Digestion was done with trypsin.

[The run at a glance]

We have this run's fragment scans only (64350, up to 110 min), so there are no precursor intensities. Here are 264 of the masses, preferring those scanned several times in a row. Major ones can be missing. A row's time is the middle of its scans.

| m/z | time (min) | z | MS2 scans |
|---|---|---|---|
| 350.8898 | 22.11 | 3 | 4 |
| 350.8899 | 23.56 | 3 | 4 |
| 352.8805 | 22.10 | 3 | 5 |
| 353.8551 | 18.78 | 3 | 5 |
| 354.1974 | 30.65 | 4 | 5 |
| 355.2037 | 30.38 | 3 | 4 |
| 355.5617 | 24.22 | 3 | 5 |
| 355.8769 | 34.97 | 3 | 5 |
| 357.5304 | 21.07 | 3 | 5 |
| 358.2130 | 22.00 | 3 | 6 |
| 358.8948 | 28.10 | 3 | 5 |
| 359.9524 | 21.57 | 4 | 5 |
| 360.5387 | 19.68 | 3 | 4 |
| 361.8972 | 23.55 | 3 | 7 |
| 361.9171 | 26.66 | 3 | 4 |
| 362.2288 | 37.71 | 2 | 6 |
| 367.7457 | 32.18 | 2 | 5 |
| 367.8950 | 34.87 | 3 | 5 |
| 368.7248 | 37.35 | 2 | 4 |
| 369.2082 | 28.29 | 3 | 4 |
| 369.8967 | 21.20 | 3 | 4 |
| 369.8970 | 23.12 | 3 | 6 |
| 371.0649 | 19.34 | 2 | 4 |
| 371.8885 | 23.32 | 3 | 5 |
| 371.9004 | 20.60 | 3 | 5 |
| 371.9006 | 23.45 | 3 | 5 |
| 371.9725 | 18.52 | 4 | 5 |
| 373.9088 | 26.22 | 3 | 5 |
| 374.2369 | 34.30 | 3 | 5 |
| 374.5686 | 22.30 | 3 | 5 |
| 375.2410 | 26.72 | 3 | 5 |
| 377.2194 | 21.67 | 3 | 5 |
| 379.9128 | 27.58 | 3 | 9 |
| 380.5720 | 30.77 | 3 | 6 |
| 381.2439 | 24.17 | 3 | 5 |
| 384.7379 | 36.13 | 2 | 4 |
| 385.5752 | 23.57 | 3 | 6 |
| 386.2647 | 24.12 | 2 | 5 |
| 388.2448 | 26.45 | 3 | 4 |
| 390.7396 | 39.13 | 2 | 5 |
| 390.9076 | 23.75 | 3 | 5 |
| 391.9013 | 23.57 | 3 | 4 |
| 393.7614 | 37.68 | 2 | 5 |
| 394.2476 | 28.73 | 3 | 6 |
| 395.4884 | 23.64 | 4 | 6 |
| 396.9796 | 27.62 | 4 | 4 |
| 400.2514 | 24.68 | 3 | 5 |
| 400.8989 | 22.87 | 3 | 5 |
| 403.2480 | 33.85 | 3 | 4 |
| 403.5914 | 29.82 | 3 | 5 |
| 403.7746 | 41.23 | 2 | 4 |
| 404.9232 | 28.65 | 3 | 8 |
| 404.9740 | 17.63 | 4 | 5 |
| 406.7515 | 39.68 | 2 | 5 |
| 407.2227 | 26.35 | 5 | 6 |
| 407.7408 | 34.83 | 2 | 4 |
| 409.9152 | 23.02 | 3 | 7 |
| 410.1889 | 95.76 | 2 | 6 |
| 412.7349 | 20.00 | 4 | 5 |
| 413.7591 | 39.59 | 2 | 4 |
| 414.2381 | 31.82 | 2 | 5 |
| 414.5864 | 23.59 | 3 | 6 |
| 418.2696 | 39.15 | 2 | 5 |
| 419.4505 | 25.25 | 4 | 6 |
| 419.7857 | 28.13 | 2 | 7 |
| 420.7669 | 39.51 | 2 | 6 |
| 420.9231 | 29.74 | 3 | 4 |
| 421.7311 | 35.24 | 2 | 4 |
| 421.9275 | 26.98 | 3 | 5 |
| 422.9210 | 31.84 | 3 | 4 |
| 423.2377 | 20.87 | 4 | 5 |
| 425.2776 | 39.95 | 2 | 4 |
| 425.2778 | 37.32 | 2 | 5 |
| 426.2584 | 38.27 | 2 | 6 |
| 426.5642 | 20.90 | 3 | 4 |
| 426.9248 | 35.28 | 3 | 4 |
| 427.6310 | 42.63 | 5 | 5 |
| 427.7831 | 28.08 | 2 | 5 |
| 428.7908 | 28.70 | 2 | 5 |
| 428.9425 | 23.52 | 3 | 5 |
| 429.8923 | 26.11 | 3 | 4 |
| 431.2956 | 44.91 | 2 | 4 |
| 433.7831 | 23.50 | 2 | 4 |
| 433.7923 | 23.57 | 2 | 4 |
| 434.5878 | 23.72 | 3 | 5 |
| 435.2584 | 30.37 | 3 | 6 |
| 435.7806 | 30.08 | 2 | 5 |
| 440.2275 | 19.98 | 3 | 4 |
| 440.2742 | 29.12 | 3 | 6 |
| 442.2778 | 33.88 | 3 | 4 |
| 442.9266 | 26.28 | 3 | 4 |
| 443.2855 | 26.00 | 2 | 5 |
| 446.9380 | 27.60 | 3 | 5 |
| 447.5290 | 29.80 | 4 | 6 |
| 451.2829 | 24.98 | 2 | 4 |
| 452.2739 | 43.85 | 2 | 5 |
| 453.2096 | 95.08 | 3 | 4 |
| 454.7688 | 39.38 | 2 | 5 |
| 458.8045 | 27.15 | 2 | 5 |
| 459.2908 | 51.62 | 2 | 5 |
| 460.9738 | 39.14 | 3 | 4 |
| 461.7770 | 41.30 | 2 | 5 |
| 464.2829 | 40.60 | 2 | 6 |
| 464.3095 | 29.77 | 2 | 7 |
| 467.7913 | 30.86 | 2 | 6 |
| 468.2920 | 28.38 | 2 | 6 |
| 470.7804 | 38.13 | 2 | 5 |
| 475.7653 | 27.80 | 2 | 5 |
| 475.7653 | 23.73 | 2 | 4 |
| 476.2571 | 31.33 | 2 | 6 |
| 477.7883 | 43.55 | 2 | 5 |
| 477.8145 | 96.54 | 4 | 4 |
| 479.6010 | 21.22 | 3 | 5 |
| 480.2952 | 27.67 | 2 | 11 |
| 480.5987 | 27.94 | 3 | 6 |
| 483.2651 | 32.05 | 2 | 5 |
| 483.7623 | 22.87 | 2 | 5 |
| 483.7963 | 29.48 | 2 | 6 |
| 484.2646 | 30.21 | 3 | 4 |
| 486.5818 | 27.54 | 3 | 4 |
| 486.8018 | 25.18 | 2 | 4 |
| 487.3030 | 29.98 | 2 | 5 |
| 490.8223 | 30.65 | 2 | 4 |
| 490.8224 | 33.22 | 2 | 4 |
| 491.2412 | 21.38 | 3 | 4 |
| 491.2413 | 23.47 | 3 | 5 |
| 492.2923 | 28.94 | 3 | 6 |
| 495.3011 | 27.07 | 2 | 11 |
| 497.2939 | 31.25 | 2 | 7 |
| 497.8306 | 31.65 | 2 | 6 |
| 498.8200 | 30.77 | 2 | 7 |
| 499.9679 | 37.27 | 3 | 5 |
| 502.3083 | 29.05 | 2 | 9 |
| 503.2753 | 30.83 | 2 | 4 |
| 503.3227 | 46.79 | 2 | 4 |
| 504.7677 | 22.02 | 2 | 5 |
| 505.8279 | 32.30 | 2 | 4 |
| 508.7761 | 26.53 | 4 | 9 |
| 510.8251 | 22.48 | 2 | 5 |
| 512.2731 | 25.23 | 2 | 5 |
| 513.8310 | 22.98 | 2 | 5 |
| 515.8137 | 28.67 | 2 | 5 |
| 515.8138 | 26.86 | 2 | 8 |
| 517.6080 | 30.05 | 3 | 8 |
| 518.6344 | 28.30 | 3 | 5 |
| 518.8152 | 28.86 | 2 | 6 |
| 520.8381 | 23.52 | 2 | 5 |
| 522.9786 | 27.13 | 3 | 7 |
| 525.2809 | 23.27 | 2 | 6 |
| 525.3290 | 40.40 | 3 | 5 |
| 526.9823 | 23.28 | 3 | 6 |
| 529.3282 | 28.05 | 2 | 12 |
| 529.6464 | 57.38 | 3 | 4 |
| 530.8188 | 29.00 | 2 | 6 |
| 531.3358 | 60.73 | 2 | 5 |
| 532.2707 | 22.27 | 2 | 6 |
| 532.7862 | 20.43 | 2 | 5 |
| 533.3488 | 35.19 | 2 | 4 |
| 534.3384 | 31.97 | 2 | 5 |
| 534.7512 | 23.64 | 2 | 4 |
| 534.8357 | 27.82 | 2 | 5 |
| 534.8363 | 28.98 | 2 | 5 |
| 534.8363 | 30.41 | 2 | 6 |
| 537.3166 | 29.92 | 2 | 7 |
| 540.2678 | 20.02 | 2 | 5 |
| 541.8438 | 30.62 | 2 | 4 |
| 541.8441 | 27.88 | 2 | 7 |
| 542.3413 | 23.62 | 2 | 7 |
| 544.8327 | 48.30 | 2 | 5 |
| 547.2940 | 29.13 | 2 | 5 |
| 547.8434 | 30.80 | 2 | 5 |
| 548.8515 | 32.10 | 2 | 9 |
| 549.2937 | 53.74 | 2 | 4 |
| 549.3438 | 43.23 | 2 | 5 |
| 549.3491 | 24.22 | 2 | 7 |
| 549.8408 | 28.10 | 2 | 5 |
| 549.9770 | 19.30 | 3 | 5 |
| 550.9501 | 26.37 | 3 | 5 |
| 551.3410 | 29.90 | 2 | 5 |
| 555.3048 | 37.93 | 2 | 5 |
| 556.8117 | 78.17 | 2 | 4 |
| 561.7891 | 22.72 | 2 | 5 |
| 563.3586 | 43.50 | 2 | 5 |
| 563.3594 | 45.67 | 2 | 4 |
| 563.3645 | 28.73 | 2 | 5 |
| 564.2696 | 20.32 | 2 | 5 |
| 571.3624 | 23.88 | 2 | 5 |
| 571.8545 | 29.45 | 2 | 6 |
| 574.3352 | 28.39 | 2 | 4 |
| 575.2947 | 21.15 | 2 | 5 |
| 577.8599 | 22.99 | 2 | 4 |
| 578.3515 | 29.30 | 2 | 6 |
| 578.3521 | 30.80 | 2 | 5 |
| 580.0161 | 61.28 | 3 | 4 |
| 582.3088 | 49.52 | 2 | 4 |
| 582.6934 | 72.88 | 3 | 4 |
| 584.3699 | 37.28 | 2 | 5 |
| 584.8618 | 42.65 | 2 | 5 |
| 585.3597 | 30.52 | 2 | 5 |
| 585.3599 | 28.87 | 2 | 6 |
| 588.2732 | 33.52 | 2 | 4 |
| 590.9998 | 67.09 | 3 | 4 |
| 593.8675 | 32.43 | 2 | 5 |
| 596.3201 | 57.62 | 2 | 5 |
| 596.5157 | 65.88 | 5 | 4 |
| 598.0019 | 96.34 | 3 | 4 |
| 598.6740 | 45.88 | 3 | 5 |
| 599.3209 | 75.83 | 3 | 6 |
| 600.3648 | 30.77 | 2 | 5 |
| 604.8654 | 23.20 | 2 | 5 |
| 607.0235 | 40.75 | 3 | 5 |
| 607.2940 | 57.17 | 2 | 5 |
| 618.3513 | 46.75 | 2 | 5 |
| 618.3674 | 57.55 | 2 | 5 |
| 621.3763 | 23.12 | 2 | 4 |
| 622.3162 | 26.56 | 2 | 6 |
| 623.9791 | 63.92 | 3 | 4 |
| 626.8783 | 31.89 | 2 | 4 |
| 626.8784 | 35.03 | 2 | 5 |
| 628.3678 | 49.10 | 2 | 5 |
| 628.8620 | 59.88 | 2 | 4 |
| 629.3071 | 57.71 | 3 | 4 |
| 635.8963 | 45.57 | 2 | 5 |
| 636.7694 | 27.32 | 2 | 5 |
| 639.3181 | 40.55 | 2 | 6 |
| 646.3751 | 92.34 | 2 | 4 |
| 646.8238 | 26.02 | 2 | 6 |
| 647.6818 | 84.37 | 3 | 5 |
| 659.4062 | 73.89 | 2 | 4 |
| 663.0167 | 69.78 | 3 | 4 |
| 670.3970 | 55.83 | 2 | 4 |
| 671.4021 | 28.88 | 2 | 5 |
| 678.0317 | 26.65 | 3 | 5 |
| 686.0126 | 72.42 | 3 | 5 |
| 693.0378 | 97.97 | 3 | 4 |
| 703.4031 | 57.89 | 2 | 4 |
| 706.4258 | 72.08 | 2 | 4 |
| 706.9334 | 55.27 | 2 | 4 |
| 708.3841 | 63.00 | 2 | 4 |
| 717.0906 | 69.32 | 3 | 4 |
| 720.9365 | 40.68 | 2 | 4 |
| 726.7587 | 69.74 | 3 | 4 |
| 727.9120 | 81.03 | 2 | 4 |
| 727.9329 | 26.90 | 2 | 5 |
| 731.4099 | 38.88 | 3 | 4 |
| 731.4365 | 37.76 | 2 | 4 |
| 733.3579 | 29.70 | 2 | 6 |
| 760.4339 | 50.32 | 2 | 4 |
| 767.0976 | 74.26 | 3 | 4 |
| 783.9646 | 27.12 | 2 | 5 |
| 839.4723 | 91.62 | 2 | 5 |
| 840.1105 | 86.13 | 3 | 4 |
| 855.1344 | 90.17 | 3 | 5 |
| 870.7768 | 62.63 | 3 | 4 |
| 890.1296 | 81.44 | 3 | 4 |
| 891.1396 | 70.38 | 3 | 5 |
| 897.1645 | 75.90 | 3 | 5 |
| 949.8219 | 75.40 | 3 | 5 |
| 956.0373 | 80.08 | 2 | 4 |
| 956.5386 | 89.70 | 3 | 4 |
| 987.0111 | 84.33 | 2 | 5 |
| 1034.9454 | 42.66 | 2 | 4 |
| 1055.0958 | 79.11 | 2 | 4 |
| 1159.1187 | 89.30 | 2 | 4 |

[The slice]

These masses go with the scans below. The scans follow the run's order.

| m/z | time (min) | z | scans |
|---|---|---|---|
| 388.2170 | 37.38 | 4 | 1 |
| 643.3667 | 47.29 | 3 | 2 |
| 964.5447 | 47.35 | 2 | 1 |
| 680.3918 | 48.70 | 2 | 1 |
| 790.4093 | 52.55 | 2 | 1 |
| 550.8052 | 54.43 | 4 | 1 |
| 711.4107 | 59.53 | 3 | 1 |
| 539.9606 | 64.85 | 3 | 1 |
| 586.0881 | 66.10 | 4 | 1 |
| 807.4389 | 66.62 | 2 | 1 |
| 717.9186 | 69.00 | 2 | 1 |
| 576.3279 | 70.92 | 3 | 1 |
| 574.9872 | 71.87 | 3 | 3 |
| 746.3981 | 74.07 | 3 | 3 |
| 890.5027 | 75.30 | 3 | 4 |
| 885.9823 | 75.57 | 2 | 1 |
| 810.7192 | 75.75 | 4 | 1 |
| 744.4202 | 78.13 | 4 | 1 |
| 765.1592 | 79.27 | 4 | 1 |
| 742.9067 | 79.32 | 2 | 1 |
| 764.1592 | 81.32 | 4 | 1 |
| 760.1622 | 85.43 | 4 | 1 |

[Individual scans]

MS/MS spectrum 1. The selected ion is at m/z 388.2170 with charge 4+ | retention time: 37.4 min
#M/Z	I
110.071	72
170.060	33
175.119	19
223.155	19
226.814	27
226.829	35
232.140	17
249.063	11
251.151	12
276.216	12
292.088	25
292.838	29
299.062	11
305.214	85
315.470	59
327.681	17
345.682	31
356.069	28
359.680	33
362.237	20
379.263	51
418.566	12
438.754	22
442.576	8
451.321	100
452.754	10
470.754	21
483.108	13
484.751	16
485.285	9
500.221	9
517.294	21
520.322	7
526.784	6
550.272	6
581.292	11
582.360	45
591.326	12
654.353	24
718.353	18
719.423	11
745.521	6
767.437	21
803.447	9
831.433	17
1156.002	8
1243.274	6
Matched peaks: 451.321 = y1 +K[TMTpro] | 582.360 = y2 +M | 719.423 = y3 +H | 485.285 = y5^2 +HL | 581.292 = b2 +[TMTpro]-M[Oxidation]E | 718.353 = b3 +H | 359.680 = b3^2 | 831.433 = b4 +L | 484.751 = b5^2 +H | 550.272 = b6^2 +M | 517.294 = b2-CH4SO | 654.353 = b3-CH4SO | 767.437 = b4-CH4SO | 803.447 = a4 | 110.071 = H immonium | 305.214 = whole tag
Best hit: [TMTpro]-M[Oxidation]EHLHMK[TMTpro]
P(correct): 99%

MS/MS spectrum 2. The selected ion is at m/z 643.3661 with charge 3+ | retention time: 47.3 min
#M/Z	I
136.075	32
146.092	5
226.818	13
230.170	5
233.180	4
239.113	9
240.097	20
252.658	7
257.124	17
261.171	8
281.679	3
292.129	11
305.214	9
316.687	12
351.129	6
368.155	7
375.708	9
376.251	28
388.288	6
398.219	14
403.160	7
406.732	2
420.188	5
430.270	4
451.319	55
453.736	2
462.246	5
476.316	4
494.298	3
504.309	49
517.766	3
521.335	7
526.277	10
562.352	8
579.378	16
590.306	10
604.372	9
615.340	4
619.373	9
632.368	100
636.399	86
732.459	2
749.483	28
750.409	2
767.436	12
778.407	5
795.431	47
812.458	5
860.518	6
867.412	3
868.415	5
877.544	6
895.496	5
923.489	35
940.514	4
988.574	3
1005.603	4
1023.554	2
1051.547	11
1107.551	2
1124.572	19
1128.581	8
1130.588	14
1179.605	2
Matched peaks: 451.319 = y1 +K[TMTpro] | 579.378 = y2 +Q | 636.399 = y3 +G | 749.483 = y4 +L | 877.544 = y5 +Q | 1005.603 = y6 +Q | 376.251 = b1 +[TMTpro]-A | 504.309 = b2 +Q | 632.368 = b3 +Q | 795.431 = b4 +Y | 923.489 = b5 +Q | 1051.547 = b6 +Q | 1179.605 = b7 +Q | 562.352 = y2-NH3 | 281.679 = y2-NH3^2 | 619.373 = y3-NH3 | 732.459 = y4-NH3 | 860.518 = y5-NH3 | 988.574 = y6-NH3 | 615.340 = b3-NH3 | 778.407 = b4-NH3 | 476.316 = a2 | 604.372 = a3 | 767.436 = a4 | 895.496 = a5 | 1023.554 = a6 | 257.124 = internal-QQ | 292.129 = internal-QY | 420.188 = internal-QQY | 136.075 = Y immonium | 305.214 = whole tag
Best hit: [TMTpro]-AQQYQQQLGQK[TMTpro]
P(correct): 99%

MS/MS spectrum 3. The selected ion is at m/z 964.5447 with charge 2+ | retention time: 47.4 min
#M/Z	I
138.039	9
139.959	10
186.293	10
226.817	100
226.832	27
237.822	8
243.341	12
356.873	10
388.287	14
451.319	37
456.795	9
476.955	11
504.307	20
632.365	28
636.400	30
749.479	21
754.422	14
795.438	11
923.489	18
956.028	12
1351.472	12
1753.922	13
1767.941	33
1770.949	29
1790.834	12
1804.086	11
Same neutral mass as scan 2, in a different charge state and at about the same time. The peaks in common include that scan's b2, b3, b4, b5, y1, y3 and y4.
Matched peaks: 451.319 = y1 +K[TMTpro] | 636.400 = y3 +GQ | 749.479 = y4 +L | 504.307 = b2 +[TMTpro]-AQ | 632.365 = b3 +Q | 795.438 = b4 +Y | 923.489 = b5 +Q | 956.028 = parent-NH3^2
Best hit: [TMTpro]-AQQYQQQLGQK[TMTpro]
P(correct): 99%

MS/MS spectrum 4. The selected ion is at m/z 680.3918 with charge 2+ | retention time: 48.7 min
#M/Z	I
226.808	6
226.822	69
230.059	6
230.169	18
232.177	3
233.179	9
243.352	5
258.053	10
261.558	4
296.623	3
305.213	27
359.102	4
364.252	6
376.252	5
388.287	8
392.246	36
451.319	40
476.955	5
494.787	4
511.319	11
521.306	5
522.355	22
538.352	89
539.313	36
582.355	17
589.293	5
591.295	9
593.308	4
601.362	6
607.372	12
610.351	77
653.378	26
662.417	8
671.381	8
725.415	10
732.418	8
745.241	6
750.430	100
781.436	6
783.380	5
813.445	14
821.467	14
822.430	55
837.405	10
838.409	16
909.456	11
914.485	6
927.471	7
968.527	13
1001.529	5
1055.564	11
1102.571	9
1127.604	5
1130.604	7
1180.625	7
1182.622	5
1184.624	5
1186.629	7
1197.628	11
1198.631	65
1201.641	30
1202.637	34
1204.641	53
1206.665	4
Matched peaks: 451.319 = y1 +K[TMTpro] | 538.352 = y2 +S | 653.378 = y3 +N[Deamidated] | 750.430 = y4 +P | 821.467 = y5 +A | 968.527 = y6 +F | 392.246 = b1 +[TMTpro]-S | 539.313 = b2 +F | 610.351 = b3 +A | 822.430 = b5 +PN[Deamidated] | 909.456 = b6 +S | 732.418 = y4-H2O | 521.306 = b2-H2O | 364.252 = a1 | 511.319 = a2 | 582.355 = a3 | 671.381 = parent-H2O^2 | 305.213 = whole tag
Best hit: [TMTpro]-SFAPN[Deamidated]SK[TMTpro]
P(correct): 99%

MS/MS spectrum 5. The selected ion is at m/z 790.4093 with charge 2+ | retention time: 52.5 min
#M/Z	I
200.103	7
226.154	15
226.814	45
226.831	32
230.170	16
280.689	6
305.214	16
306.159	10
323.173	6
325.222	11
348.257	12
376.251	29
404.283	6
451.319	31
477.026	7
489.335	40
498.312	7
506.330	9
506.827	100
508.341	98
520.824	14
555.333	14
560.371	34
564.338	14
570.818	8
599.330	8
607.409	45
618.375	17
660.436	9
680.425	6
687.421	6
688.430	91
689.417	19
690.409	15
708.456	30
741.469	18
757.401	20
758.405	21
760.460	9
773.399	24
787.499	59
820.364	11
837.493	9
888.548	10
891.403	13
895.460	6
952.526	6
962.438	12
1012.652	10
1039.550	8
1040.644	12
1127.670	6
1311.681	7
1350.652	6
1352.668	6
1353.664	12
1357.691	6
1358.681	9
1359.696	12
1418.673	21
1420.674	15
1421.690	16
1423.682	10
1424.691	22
Matched peaks: no ion series assigned
Best hit: no peptide assigned

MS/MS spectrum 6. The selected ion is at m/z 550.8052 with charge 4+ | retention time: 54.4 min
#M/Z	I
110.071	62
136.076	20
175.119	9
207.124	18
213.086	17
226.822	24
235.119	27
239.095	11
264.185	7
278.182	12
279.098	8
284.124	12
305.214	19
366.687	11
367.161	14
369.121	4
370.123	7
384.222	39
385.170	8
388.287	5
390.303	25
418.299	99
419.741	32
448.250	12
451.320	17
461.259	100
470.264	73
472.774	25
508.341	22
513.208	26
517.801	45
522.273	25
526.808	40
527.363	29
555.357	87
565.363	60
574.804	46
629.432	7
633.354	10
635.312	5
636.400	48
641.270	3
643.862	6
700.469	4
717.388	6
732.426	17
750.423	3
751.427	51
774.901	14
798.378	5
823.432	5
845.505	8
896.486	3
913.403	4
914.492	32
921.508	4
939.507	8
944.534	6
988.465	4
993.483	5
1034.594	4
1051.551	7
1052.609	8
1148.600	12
Matched peaks: 451.320 = y1 +K[TMTpro] | 508.341 = y2 +G | 565.363 = y3 +G | 636.400 = y4 +A | 751.427 = y5 +D | 914.492 = y6 +Y | 1051.551 = y7 +H | 1148.600 = y8 +P | 574.804 = y8^2 | 717.388 = y11^2 +ATL | 774.901 = y12^2 +D | 823.432 = y13^2 +P | 418.299 = b1 +[TMTpro]-L | 555.357 = b2 +H | 278.182 = b2^2 | 384.222 = b4^2 +PD | 419.741 = b5^2 +A | 470.264 = b6^2 +T | 1052.609 = b7 +L | 526.808 = b7^2 | 643.862 = b9^2 +PH | 522.273 = b11^3 +YD | 896.486 = y6-H2O | 921.508 = b6-H2O | 461.259 = b6-H2O^2 | 1034.594 = b7-H2O | 517.801 = b7-H2O^2 | 390.303 = a1 | 527.363 = a2 | 207.124 = internal-HP-CO | 213.086 = internal-PD | 235.119 = internal-HP | 279.098 = internal-YD | 284.124 = internal-PDA | 385.170 = internal-PDAT | 513.208 = internal-PHYD | 641.270 = internal-PHYDAG | 110.071 = H immonium | 136.076 = Y immonium | 305.214 = whole tag
Best hit: [TMTpro]-LHPDATLPHYDAGGK[TMTpro]
P(correct): 99%

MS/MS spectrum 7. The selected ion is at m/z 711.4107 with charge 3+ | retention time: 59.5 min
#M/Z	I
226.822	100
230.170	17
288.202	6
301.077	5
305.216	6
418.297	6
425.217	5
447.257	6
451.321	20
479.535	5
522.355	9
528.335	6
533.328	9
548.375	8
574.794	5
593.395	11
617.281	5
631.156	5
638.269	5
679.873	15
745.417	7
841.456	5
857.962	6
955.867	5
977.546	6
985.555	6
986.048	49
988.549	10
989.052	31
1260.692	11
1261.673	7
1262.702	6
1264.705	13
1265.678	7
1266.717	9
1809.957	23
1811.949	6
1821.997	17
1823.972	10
Matched peaks: 451.321 = y1 +K[TMTpro] | 522.355 = y2 +A | 593.395 = y3 +A | 857.962 = y10^2 | 418.297 = b1 +[TMTpro]-I | 533.328 = b2 +D | 841.456 = b10^2 | 305.216 = whole tag
Best hit: [TMTpro]-IDSGWEK[TMTpro]DAAK[TMTpro]
P(correct): 90%

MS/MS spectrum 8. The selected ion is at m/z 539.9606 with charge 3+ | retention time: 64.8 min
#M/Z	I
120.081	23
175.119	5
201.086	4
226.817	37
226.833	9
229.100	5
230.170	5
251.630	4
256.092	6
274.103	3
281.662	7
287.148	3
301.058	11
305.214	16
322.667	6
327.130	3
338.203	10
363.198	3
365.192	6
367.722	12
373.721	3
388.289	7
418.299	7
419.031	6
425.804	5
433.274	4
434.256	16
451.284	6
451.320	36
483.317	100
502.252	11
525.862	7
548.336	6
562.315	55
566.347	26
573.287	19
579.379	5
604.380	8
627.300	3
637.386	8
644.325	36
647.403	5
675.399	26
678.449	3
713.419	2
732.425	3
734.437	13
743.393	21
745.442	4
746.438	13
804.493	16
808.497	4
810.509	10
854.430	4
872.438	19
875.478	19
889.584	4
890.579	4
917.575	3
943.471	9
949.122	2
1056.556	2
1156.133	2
Matched peaks: 175.119 = y1 +R | 365.192 = y2 +W[Trp->Kynurenin] | 502.252 = y3 +H | 251.630 = y3^2 | 573.287 = y4 +A | 287.148 = y4^2 | 644.325 = y5 +A | 322.667 = y5^2 | 743.393 = y6 +V | 872.438 = y7 +E | 943.471 = y8 +A | 1056.556 = y9 +L | 434.256 = b1 +[TMTpro]-E | 562.315 = b2 +Q | 675.399 = b3 +L | 746.438 = b4 +A | 875.478 = b5 +E | 627.300 = y5-NH3 | 854.430 = y7-H2O | 647.403 = a3 | 305.214 = whole tag
Best hit: [TMTpro]-EQLAEVAAHW[Trp->Kynurenin]R
P(correct): 90%

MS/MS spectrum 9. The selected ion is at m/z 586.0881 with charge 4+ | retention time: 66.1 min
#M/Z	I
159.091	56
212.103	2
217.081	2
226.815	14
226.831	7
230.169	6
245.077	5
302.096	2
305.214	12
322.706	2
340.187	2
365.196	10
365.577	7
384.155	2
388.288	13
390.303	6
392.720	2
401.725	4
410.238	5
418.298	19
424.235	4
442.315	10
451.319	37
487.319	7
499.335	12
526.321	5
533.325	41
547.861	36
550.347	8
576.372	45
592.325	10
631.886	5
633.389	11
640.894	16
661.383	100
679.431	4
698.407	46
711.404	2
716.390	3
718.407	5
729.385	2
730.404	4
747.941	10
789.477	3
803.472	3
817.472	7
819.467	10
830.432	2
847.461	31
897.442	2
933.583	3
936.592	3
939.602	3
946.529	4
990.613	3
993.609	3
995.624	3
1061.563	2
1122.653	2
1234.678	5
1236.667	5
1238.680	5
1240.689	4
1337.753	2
Matched peaks: 451.319 = y1 +K[TMTpro] | 442.315 = y2^2 +K[TMTpro] | 499.335 = y3^2 +N | 547.861 = y4^2 +P | 365.577 = y4^3 | 576.372 = y5^2 +G | 640.894 = y6^2 +E | 698.407 = y7^2 +D | 747.941 = y8^2 +V | 418.298 = b1 +[TMTpro]-I | 533.325 = b2 +D | 661.383 = b3 +Q | 847.461 = b4 +W | 946.529 = b5 +V | 1061.563 = b6 +D | 631.886 = y6-H2O^2 | 830.432 = b4-NH3 | 390.303 = a1 | 633.389 = a3 | 819.467 = a4 | 212.103 = internal-PN | 217.081 = internal-DE-CO | 245.077 = internal-DE | 302.096 = internal-DEG | 159.091 = W immonium | 305.214 = whole tag
Best hit: [TMTpro]-IDQWVDEGPNK[TMTpro]K[TMTpro]
P(correct): 99%

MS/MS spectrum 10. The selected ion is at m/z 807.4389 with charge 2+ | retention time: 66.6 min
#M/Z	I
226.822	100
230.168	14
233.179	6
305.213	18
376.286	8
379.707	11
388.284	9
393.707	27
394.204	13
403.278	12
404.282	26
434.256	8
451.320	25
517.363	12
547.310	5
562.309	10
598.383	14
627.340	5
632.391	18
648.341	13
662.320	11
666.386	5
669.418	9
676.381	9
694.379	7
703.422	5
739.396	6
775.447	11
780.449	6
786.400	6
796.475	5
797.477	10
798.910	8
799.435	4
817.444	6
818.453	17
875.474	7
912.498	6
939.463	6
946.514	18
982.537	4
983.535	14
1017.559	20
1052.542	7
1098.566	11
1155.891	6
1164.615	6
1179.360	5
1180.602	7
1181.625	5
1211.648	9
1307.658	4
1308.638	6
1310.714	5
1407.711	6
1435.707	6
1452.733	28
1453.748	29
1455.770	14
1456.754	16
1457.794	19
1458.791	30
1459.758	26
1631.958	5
Against scan 8, this peptide measures about 4.00 Da lighter. Shared peaks include scan 8's b1, b2 and b5. Moved by the same mass: that scan's y6 to 739.396, y8 to 939.463, y9 to 1052.542.
Matched peaks: 739.396 = y6 | 939.463 = y8 +AE | 1052.542 = y9 +L | 1180.602 = y10 +Q | 434.256 = b1 +[TMTpro]-E | 562.309 = b2 +Q | 875.474 = b5 +LAE | 627.340 = b9^2 | 798.910 = parent-NH3^2 | 305.213 = whole tag
Best hit: [TMTpro]-EQLAEVAAHWR
P(correct): 90%
Probable second peptide in the scan: [TMTpro]-VIDADQAFK[TMTpro]/2 at m/z 807.97, with 451.320 = y1 | 517.363 = b2 | 598.383 = y2 | 632.391 = b3 | 669.418 = y3 | 703.422 = b4 | 797.477 = y4 | 818.453 = b5 | 946.514 = b6 | 983.535 = y6 | 1098.566 = y7 | 1164.615 = b8 | 1211.648 = y8

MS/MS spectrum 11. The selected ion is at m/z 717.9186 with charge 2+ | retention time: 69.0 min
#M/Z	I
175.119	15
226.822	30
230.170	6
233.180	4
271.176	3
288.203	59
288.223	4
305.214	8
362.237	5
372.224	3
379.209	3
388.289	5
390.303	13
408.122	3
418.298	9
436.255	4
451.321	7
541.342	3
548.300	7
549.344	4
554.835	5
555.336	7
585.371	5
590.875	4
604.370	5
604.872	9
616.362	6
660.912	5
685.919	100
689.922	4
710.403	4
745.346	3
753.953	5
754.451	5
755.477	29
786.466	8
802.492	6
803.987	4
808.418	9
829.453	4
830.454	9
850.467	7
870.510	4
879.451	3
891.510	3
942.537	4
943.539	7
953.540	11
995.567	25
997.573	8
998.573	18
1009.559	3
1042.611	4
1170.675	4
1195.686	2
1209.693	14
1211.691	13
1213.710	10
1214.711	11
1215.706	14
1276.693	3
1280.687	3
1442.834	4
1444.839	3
Matched peaks: 175.119 = y1 +R | 288.203 = y2 +I | 585.371 = y5 +PVT | 755.477 = y7 +GL | 870.510 = y8 +D | 418.298 = b1 +[TMTpro]-I | 850.467 = b5 | 271.176 = y2-NH3 | 372.224 = y3-NH3 | 953.540 = y9-CH4SO | 616.362 = b3-CH4SO | 786.466 = b5-CH4SO | 390.303 = a1 | 685.919 = parent-CH4SO^2 | 305.214 = whole tag
Best hit: [TMTpro]-IM[Oxidation]DGLPVTIR
P(correct): 99%

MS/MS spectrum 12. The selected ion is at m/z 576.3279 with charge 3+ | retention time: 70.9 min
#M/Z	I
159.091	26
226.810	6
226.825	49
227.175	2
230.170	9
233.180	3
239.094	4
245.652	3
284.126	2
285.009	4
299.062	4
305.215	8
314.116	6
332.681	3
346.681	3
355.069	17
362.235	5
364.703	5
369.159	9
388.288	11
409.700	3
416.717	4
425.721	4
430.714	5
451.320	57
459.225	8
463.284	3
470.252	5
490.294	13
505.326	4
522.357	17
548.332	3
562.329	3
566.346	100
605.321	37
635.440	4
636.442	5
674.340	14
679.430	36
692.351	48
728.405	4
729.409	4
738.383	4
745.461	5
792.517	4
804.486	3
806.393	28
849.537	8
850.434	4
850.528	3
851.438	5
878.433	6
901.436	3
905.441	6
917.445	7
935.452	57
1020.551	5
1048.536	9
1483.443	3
Matched peaks: 451.320 = y1 +K[TMTpro] | 566.346 = y2 +D | 679.430 = y3 +I | 792.517 = y4 +L | 849.537 = y5 +G | 362.235 = b1 +[TMTpro]-G | 490.294 = b2 +Q | 605.321 = b3 +D | 692.351 = b4 +S | 878.433 = b5 +W | 935.452 = b6 +G | 1048.536 = b7 +L | 548.332 = y2-H2O | 674.340 = b4-H2O | 917.445 = b6-H2O | 850.434 = a5 | 227.175 = internal-LI | 159.091 = W immonium | 305.215 = whole tag
Best hit: [TMTpro]-GQDSWGLIDK[TMTpro]
P(correct): 99%

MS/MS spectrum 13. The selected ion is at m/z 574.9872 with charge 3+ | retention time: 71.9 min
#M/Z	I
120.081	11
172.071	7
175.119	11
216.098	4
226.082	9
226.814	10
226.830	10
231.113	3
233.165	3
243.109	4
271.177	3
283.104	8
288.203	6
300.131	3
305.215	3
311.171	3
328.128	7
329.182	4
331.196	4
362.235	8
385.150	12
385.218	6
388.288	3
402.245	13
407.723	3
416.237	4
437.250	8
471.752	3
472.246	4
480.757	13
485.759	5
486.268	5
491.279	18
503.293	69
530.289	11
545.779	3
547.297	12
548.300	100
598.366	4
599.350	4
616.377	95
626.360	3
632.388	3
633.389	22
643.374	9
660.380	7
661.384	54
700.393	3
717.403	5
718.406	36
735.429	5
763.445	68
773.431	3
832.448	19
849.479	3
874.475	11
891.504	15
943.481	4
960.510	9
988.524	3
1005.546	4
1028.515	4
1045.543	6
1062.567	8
Matched peaks: 175.119 = y1 +R | 288.203 = y2 +I | 402.245 = y3 +N | 503.293 = y4 +T | 616.377 = y5 +L | 763.445 = y6 +F | 891.504 = y7 +Q | 1005.546 = y8 +N | 1062.567 = y9 +G | 362.235 = b1 +[TMTpro]-G | 491.279 = b2 +E | 548.300 = b3 +G | 661.384 = b4 +L | 718.406 = b5 +G | 832.448 = b6 +N | 960.510 = b7 +Q | 271.177 = y2-NH3 | 385.218 = y3-NH3 | 486.268 = y4-NH3 | 598.366 = y5-H2O | 599.350 = y5-NH3 | 874.475 = y7-NH3 | 437.250 = y7-H2O^2 | 988.524 = y8-NH3 | 1045.543 = y9-NH3 | 530.289 = b3-H2O | 643.374 = b4-H2O | 700.393 = b5-H2O | 943.481 = b7-NH3 | 633.389 = a4 | 172.071 = internal-GN | 216.098 = internal-TN | 243.109 = internal-NQ | 300.131 = internal-GNQ | 311.171 = internal-LTN-H2O | 329.182 = internal-LTN | 120.081 = F immonium | 305.215 = whole tag
Best hit: [TMTpro]-GEGLGNQFLTNIR
P(correct): 99%

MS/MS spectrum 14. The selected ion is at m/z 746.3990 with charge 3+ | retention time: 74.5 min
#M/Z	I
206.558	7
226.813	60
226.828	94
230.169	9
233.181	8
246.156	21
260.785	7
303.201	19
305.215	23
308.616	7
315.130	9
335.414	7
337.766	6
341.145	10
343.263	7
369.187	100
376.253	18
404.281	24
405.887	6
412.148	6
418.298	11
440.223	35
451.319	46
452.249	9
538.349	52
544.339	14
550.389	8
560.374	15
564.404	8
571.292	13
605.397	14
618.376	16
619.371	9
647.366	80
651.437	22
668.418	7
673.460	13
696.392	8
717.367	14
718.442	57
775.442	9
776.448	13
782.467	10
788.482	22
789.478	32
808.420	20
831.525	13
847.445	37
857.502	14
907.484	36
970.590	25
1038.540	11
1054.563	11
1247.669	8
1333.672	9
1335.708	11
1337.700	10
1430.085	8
Matched peaks: 451.319 = y1 +K[TMTpro] | 538.349 = y2 +S | 651.437 = y3 +I | 782.467 = y4 +M | 452.249 = b1 +[TMTpro]-M[Oxidation] | 808.420 = b5 | 907.484 = b6 +V | 1054.563 = b7 +F | 305.215 = whole tag
Best hit: [TMTpro]-M[Oxidation]IGEGVFSGQEMISK[TMTpro]
P(correct): 99%

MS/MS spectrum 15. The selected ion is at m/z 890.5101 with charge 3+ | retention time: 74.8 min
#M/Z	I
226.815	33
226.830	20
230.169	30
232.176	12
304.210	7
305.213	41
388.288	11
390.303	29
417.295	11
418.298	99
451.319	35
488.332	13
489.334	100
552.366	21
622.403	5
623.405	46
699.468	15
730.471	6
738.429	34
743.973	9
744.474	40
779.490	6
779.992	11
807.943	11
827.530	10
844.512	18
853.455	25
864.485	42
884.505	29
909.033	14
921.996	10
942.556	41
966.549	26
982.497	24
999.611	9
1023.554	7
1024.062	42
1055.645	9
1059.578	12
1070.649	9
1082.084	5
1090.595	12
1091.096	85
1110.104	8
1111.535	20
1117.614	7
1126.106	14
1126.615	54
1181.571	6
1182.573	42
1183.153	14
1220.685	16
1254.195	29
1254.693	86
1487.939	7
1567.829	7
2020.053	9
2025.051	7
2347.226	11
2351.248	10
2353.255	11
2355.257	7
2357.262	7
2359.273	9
Matched peaks: 451.319 = y1 +K[TMTpro] | 552.366 = y2 +T | 623.405 = y3 +A | 738.429 = y4 +D | 853.455 = y5 +D | 982.497 = y6 +E | 1111.535 = y7 +E | 1182.573 = y8 +A | 807.943 = y9^2 +K[TMTpro] | 864.485 = y10^2 +L | 921.996 = y11^2 +D | 1091.096 = y14^2 +PLQ | 1126.615 = y15^2 +A | 418.298 = b1 +[TMTpro]-I | 489.334 = b2 +A | 699.468 = b4 +PL | 827.530 = b5 +Q | 942.556 = b6 +D | 1055.645 = b7 +L | 1487.939 = b8 +K[TMTpro] | 744.474 = b8^2 | 779.992 = b9^2 +A | 844.512 = b10^2 +E | 909.033 = b11^2 +E | 966.549 = b12^2 +D | 1024.062 = b13^2 +D | 1059.578 = b14^2 +A | 1110.104 = b15^2 +T | 1082.084 = y14-H2O^2 | 1117.614 = y15-H2O^2 | 390.303 = a1 | 884.505 = parent-H2O^3 | 999.611 = internal-PLQDLK[TMTpro] | 305.213 = whole tag
Best hit: [TMTpro]-IAPLQDLK[TMTpro]AEEDDATK[TMTpro]
P(correct): 99%

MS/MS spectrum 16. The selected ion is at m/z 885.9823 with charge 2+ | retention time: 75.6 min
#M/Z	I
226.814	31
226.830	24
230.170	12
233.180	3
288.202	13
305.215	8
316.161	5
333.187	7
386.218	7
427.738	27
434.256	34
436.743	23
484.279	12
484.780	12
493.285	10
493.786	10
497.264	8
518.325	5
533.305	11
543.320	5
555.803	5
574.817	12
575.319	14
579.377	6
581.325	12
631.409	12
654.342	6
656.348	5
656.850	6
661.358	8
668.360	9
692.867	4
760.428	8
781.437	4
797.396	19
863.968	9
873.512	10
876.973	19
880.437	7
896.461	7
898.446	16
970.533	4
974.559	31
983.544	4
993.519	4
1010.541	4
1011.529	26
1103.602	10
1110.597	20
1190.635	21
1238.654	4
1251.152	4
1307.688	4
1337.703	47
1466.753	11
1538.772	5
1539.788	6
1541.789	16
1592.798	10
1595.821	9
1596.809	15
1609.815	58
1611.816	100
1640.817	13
Matched peaks: 333.187 = y3 +GTR | 533.305 = y5 +SL | 661.358 = y6 +Q | 760.428 = y7 +V | 873.512 = y8 +L | 974.559 = y9 +T | 1103.602 = y10 +E | 1190.635 = y11 +S | 1337.703 = y12 +F | 434.256 = b1 +[TMTpro]-E | 581.325 = b2 +F | 668.360 = b3 +S | 797.396 = b4 +E | 898.446 = b5 +T | 1011.529 = b6 +L | 1110.597 = b7 +V | 1238.654 = b8 +Q | 316.161 = y3-NH3 | 880.437 = b5-H2O | 993.519 = b6-H2O | 1307.688 = b9-H2O | 876.973 = parent-H2O^2 | 305.215 = whole tag
Best hit: [TMTpro]-EFSETLVQSLGTR
P(correct): 99%

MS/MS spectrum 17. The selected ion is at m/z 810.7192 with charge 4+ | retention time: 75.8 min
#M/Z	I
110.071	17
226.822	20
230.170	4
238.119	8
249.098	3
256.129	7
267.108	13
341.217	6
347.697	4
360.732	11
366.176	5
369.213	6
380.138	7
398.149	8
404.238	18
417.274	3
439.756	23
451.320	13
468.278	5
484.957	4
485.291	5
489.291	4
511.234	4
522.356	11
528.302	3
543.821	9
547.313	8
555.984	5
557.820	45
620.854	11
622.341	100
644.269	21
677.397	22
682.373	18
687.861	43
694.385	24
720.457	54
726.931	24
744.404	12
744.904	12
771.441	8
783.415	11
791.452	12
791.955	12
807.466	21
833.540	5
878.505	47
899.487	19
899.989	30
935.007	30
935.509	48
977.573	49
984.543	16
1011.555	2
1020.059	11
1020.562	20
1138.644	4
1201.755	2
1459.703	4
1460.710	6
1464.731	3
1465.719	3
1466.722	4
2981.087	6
Matched peaks: 451.320 = y1 +K[TMTpro] | 522.356 = y2 +A | 720.457 = y4 +PT | 360.732 = y4^2 | 833.540 = y5 +L | 417.274 = y5^2 | 1201.755 = y9 | 620.854 = b6^2 | 677.397 = b7^2 +L | 726.931 = b8^2 +V | 791.452 = b9^2 +E | 899.487 = b11^2 +TD | 935.007 = b12^2 +A | 984.543 = b13^2 +V | 1020.059 = b14^2 +A | 1011.555 = b14-NH3^2 | 238.119 = internal-APS-H2O | 256.129 = internal-APS | 369.213 = internal-PSAI | 791.955 = b9^2 iso1 | 899.989 = b11^2 iso1 | 935.509 = b12^2 iso1 | 1020.562 = b14^2 iso1
Best hit: [TMTpro]-K[TMTpro]TSGEELVETDAVAPSAILPTAK[TMTpro]
P(correct): 99%

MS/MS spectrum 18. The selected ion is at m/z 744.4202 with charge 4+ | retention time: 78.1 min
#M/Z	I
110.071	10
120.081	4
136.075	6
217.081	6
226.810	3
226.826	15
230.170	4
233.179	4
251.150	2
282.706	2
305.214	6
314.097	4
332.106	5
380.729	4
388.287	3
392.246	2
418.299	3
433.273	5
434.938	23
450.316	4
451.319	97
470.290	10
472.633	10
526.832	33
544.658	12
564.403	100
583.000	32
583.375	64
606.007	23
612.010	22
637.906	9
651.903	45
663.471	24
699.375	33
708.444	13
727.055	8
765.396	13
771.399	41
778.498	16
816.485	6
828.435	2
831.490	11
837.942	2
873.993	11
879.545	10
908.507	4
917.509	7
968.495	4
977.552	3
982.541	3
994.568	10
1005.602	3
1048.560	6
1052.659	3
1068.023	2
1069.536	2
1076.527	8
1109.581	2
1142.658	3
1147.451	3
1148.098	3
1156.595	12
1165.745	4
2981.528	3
Matched peaks: 451.319 = y1 +K[TMTpro] | 564.403 = y2 +L | 282.706 = y2^2 | 663.471 = y3 +V | 778.498 = y4 +D | 879.545 = y5 +T | 994.568 = y6 +D | 392.246 = b1 +[TMTpro]-S | 470.290 = b3^2 +DK[TMTpro] | 1052.659 = b4 +I | 526.832 = b4^2 | 1165.745 = b5 +I | 583.375 = b5^2 | 651.903 = b6^2 +H | 434.938 = b6^3 | 708.444 = b7^2 +L | 472.633 = b7^3 | 816.485 = b9^2 +TD | 544.658 = b9^3 | 873.993 = b10^2 +D | 583.000 = b10^3 | 917.509 = b11^2 +S | 612.010 = b11^3 | 1048.560 = b13^2 +FD | 699.375 = b13^3 | 1156.595 = b15^2 +TD | 771.399 = b15^3 | 977.552 = y6-NH3 | 908.507 = b11-H2O^2 | 982.541 = b12-NH3^2 | 217.081 = internal-TD | 251.150 = internal-IH | 314.097 = internal-TDD-H2O | 332.106 = internal-TDD | 110.071 = H immonium | 120.081 = F immonium | 305.214 = whole tag
Best hit: [TMTpro]-SDK[TMTpro]IIHLTDDSFDTDVLK[TMTpro]
P(correct): 99%

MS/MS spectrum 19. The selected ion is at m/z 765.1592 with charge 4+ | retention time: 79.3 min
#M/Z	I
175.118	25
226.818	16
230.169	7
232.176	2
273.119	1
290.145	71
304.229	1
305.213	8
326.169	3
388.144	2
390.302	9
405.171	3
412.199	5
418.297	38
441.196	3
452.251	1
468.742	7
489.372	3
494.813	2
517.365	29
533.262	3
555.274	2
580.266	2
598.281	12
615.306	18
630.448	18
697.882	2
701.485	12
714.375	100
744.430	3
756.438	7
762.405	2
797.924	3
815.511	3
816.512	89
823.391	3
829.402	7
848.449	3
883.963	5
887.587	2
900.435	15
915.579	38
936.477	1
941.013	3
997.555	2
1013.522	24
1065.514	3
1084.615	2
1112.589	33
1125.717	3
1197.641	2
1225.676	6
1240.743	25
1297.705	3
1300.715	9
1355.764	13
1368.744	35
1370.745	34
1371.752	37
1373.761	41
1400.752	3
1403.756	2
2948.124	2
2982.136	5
Matched peaks: 175.118 = y1 +R | 494.813 = y6^2 | 697.882 = y9^2 +TW[Trp->Kynurenin]D | 762.405 = y10^2 +E | 797.924 = y11^2 +A | 848.449 = y12^2 +T | 883.963 = y13^2 +A | 452.251 = b1 +[TMTpro]-M[Oxidation] | 823.391 = b4 +EQN | 936.477 = b5 +L | 1065.514 = b6 +E | 305.213 = whole tag
Best hit: [TMTpro]-M[Oxidation]EQNLELLATAETW[Trp->Kynurenin]DNGK[TMTpro]PIR
P(correct): 40%

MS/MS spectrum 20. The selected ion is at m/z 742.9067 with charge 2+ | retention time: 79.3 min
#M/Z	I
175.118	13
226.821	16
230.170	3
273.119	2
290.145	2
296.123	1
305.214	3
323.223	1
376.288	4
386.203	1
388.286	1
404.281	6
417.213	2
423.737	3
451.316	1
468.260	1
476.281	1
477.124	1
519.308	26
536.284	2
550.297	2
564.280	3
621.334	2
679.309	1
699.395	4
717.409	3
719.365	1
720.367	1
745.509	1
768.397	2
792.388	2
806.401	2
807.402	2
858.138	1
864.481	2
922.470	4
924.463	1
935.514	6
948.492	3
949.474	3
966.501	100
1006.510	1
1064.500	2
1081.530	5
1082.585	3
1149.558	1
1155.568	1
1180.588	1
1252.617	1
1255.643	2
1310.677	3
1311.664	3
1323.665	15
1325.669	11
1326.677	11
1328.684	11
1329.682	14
Matched peaks: 175.118 = y1 +R | 290.145 = y2 +D | 550.297 = y4 +FI | 621.334 = y5 +A | 768.397 = y6 +F | 966.501 = y8 +PT | 1081.530 = y9 +D | 404.281 = b1 +[TMTpro]-V | 519.308 = b2 +D | 717.409 = b4 +PT | 864.481 = b5 +F | 935.514 = b6 +A | 1082.585 = b7 +F | 273.119 = y2-NH3 | 386.203 = y3-NH3 | 948.492 = y8-H2O | 949.474 = y8-NH3 | 1064.500 = y9-NH3 | 699.395 = b4-H2O | 376.288 = a1 | 417.213 = internal-PTFA | 564.280 = internal-PTFAF | 305.214 = whole tag
Best hit: [TMTpro]-VDPTFAFIDR
P(correct): 99%

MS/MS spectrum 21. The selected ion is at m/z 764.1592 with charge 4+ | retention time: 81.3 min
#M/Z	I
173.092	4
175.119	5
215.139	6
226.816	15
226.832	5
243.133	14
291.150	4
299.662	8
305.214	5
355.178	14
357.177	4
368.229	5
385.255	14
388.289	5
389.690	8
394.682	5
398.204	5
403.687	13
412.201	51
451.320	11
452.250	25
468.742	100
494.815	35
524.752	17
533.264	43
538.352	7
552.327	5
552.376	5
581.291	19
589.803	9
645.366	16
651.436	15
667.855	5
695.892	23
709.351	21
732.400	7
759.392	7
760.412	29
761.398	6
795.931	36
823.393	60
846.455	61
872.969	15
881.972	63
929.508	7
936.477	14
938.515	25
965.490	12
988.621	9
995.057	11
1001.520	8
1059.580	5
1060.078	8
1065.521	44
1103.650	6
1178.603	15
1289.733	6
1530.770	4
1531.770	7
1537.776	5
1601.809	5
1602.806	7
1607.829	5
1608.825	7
Matched peaks: 175.119 = y1 +R | 385.255 = y3 +PI | 988.621 = y6 +NGK[TMTpro] | 494.815 = y6^2 | 1103.650 = y7 +D | 552.327 = y7^2 | 1289.733 = y8 +W | 645.366 = y8^2 | 695.892 = y9^2 +T | 760.412 = y10^2 +E | 795.931 = y11^2 +A | 846.455 = y12^2 +T | 881.972 = y13^2 +A | 938.515 = y14^2 +L | 995.057 = y15^2 +L | 1059.580 = y16^2 +E | 452.250 = b1 +[TMTpro]-M[Oxidation] | 581.291 = b2 +E | 709.351 = b3 +Q | 823.393 = b4 +N | 936.477 = b5 +L | 1065.521 = b6 +E | 1178.603 = b7 +L | 368.229 = y3-NH3 | 872.969 = y13-H2O^2 | 929.508 = y14-H2O^2 | 759.392 = b4-CH4SO | 1001.520 = b6-CH4SO | 173.092 = internal-AT | 215.139 = internal-LE-CO | 243.133 = internal-LE | 357.177 = internal-NLE | 305.214 = whole tag | 1060.078 = y16^2 iso1
Best hit: [TMTpro]-M[Oxidation]EQNLELLATAETWDNGK[TMTpro]PIR
P(correct): 99%

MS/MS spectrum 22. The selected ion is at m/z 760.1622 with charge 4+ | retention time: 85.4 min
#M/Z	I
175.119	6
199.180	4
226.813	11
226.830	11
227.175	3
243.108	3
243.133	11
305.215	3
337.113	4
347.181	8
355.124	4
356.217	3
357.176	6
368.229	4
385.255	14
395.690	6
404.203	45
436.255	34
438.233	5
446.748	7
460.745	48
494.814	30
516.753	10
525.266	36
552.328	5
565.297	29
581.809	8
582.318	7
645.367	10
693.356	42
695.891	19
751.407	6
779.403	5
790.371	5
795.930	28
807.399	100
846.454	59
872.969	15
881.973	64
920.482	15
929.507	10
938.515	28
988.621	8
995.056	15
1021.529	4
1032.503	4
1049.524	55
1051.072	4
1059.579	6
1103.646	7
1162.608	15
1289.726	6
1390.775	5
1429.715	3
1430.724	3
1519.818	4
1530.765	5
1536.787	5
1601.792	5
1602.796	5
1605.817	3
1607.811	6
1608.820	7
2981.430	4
Against scan 21, the neutral mass is about 15.99 Da lighter. The peaks in common include that scan's y8^2, y9^2, y11^2, y12^2, y13^2, y14^2, y15^2 and y16^2. Shifted by that mass: that scan's b1 to 436.255, b2 to 565.297, b3 to 693.356, b4 to 807.399, b5 to 920.482.
Matched peaks: 175.119 = y1 +R | 385.255 = y3 +PI | 988.621 = y6 +NGK[TMTpro] | 494.814 = y6^2 | 1103.646 = y7 +D | 552.328 = y7^2 | 1289.726 = y8 +W | 645.367 = y8^2 | 1390.775 = y9 +T | 695.891 = y9^2 | 1519.818 = y10 +E | 795.930 = y11^2 +A | 846.454 = y12^2 +T | 881.973 = y13^2 +A | 938.515 = y14^2 +L | 995.056 = y15^2 +L | 1059.579 = y16^2 +E | 436.255 = b1 +[TMTpro]-M | 565.297 = b2 +E | 693.356 = b3 +Q | 807.399 = b4 +N | 920.482 = b5 +L | 1049.524 = b6 +E | 1162.608 = b7 +L | 368.229 = y3-NH3 | 751.407 = y10-H2O^2 | 872.969 = y13-H2O^2 | 929.507 = y14-H2O^2 | 1051.072 = y16-NH3^2 | 790.371 = b4-NH3 | 1032.503 = b6-NH3 | 779.403 = a4 | 1021.529 = a6 | 199.180 = internal-LL-CO | 227.175 = internal-LL | 243.108 = internal-QN | 243.133 = internal-LE | 356.217 = internal-LEL | 357.176 = internal-NLE | 305.215 = whole tag
Best hit: [TMTpro]-MEQNLELLATAETWDNGK[TMTpro]PIR
P(correct): 99%

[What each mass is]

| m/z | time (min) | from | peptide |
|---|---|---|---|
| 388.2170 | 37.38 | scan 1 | [TMTpro]-M[Oxidation]EHLHMK[TMTpro] |
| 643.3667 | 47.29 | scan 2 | [TMTpro]-AQQYQQQLGQK[TMTpro] |
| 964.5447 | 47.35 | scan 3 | [TMTpro]-AQQYQQQLGQK[TMTpro] |
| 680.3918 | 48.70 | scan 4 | [TMTpro]-SFAPN[Deamidated]SK[TMTpro] |
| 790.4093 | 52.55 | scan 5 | not assigned |
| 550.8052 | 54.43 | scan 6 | [TMTpro]-LHPDATLPHYDAGGK[TMTpro] |
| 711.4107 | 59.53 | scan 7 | [TMTpro]-IDSGWEK[TMTpro]DAAK[TMTpro] |
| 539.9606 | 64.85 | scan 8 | [TMTpro]-EQLAEVAAHW[Trp->Kynurenin]R |
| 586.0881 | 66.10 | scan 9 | [TMTpro]-IDQWVDEGPNK[TMTpro]K[TMTpro] |
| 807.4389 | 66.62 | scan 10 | [TMTpro]-EQLAEVAAHWR |
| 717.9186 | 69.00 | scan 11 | [TMTpro]-IM[Oxidation]DGLPVTIR |
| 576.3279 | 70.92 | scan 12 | [TMTpro]-GQDSWGLIDK[TMTpro] |
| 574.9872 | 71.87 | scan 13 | [TMTpro]-GEGLGNQFLTNIR |
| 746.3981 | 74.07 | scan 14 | [TMTpro]-M[Oxidation]IGEGVFSGQEMISK[TMTpro] |
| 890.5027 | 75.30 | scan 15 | [TMTpro]-IAPLQDLK[TMTpro]AEEDDATK[TMTpro] |
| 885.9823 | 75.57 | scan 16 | [TMTpro]-EFSETLVQSLGTR |
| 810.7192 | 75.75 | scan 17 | [TMTpro]-K[TMTpro]TSGEELVETDAVAPSAILPTAK[TMTpro] |
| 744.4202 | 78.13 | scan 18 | [TMTpro]-SDK[TMTpro]IIHLTDDSFDTDVLK[TMTpro] |
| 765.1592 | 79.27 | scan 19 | [TMTpro]-M[Oxidation]EQNLELLATAETW[Trp->Kynurenin]DNGK[TMTpro]PIR (only a guess) |
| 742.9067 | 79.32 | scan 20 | [TMTpro]-VDPTFAFIDR |
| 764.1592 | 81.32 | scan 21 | [TMTpro]-M[Oxidation]EQNLELLATAETWDNGK[TMTpro]PIR |
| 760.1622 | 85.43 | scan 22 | [TMTpro]-MEQNLELLATAETWDNGK[TMTpro]PIR |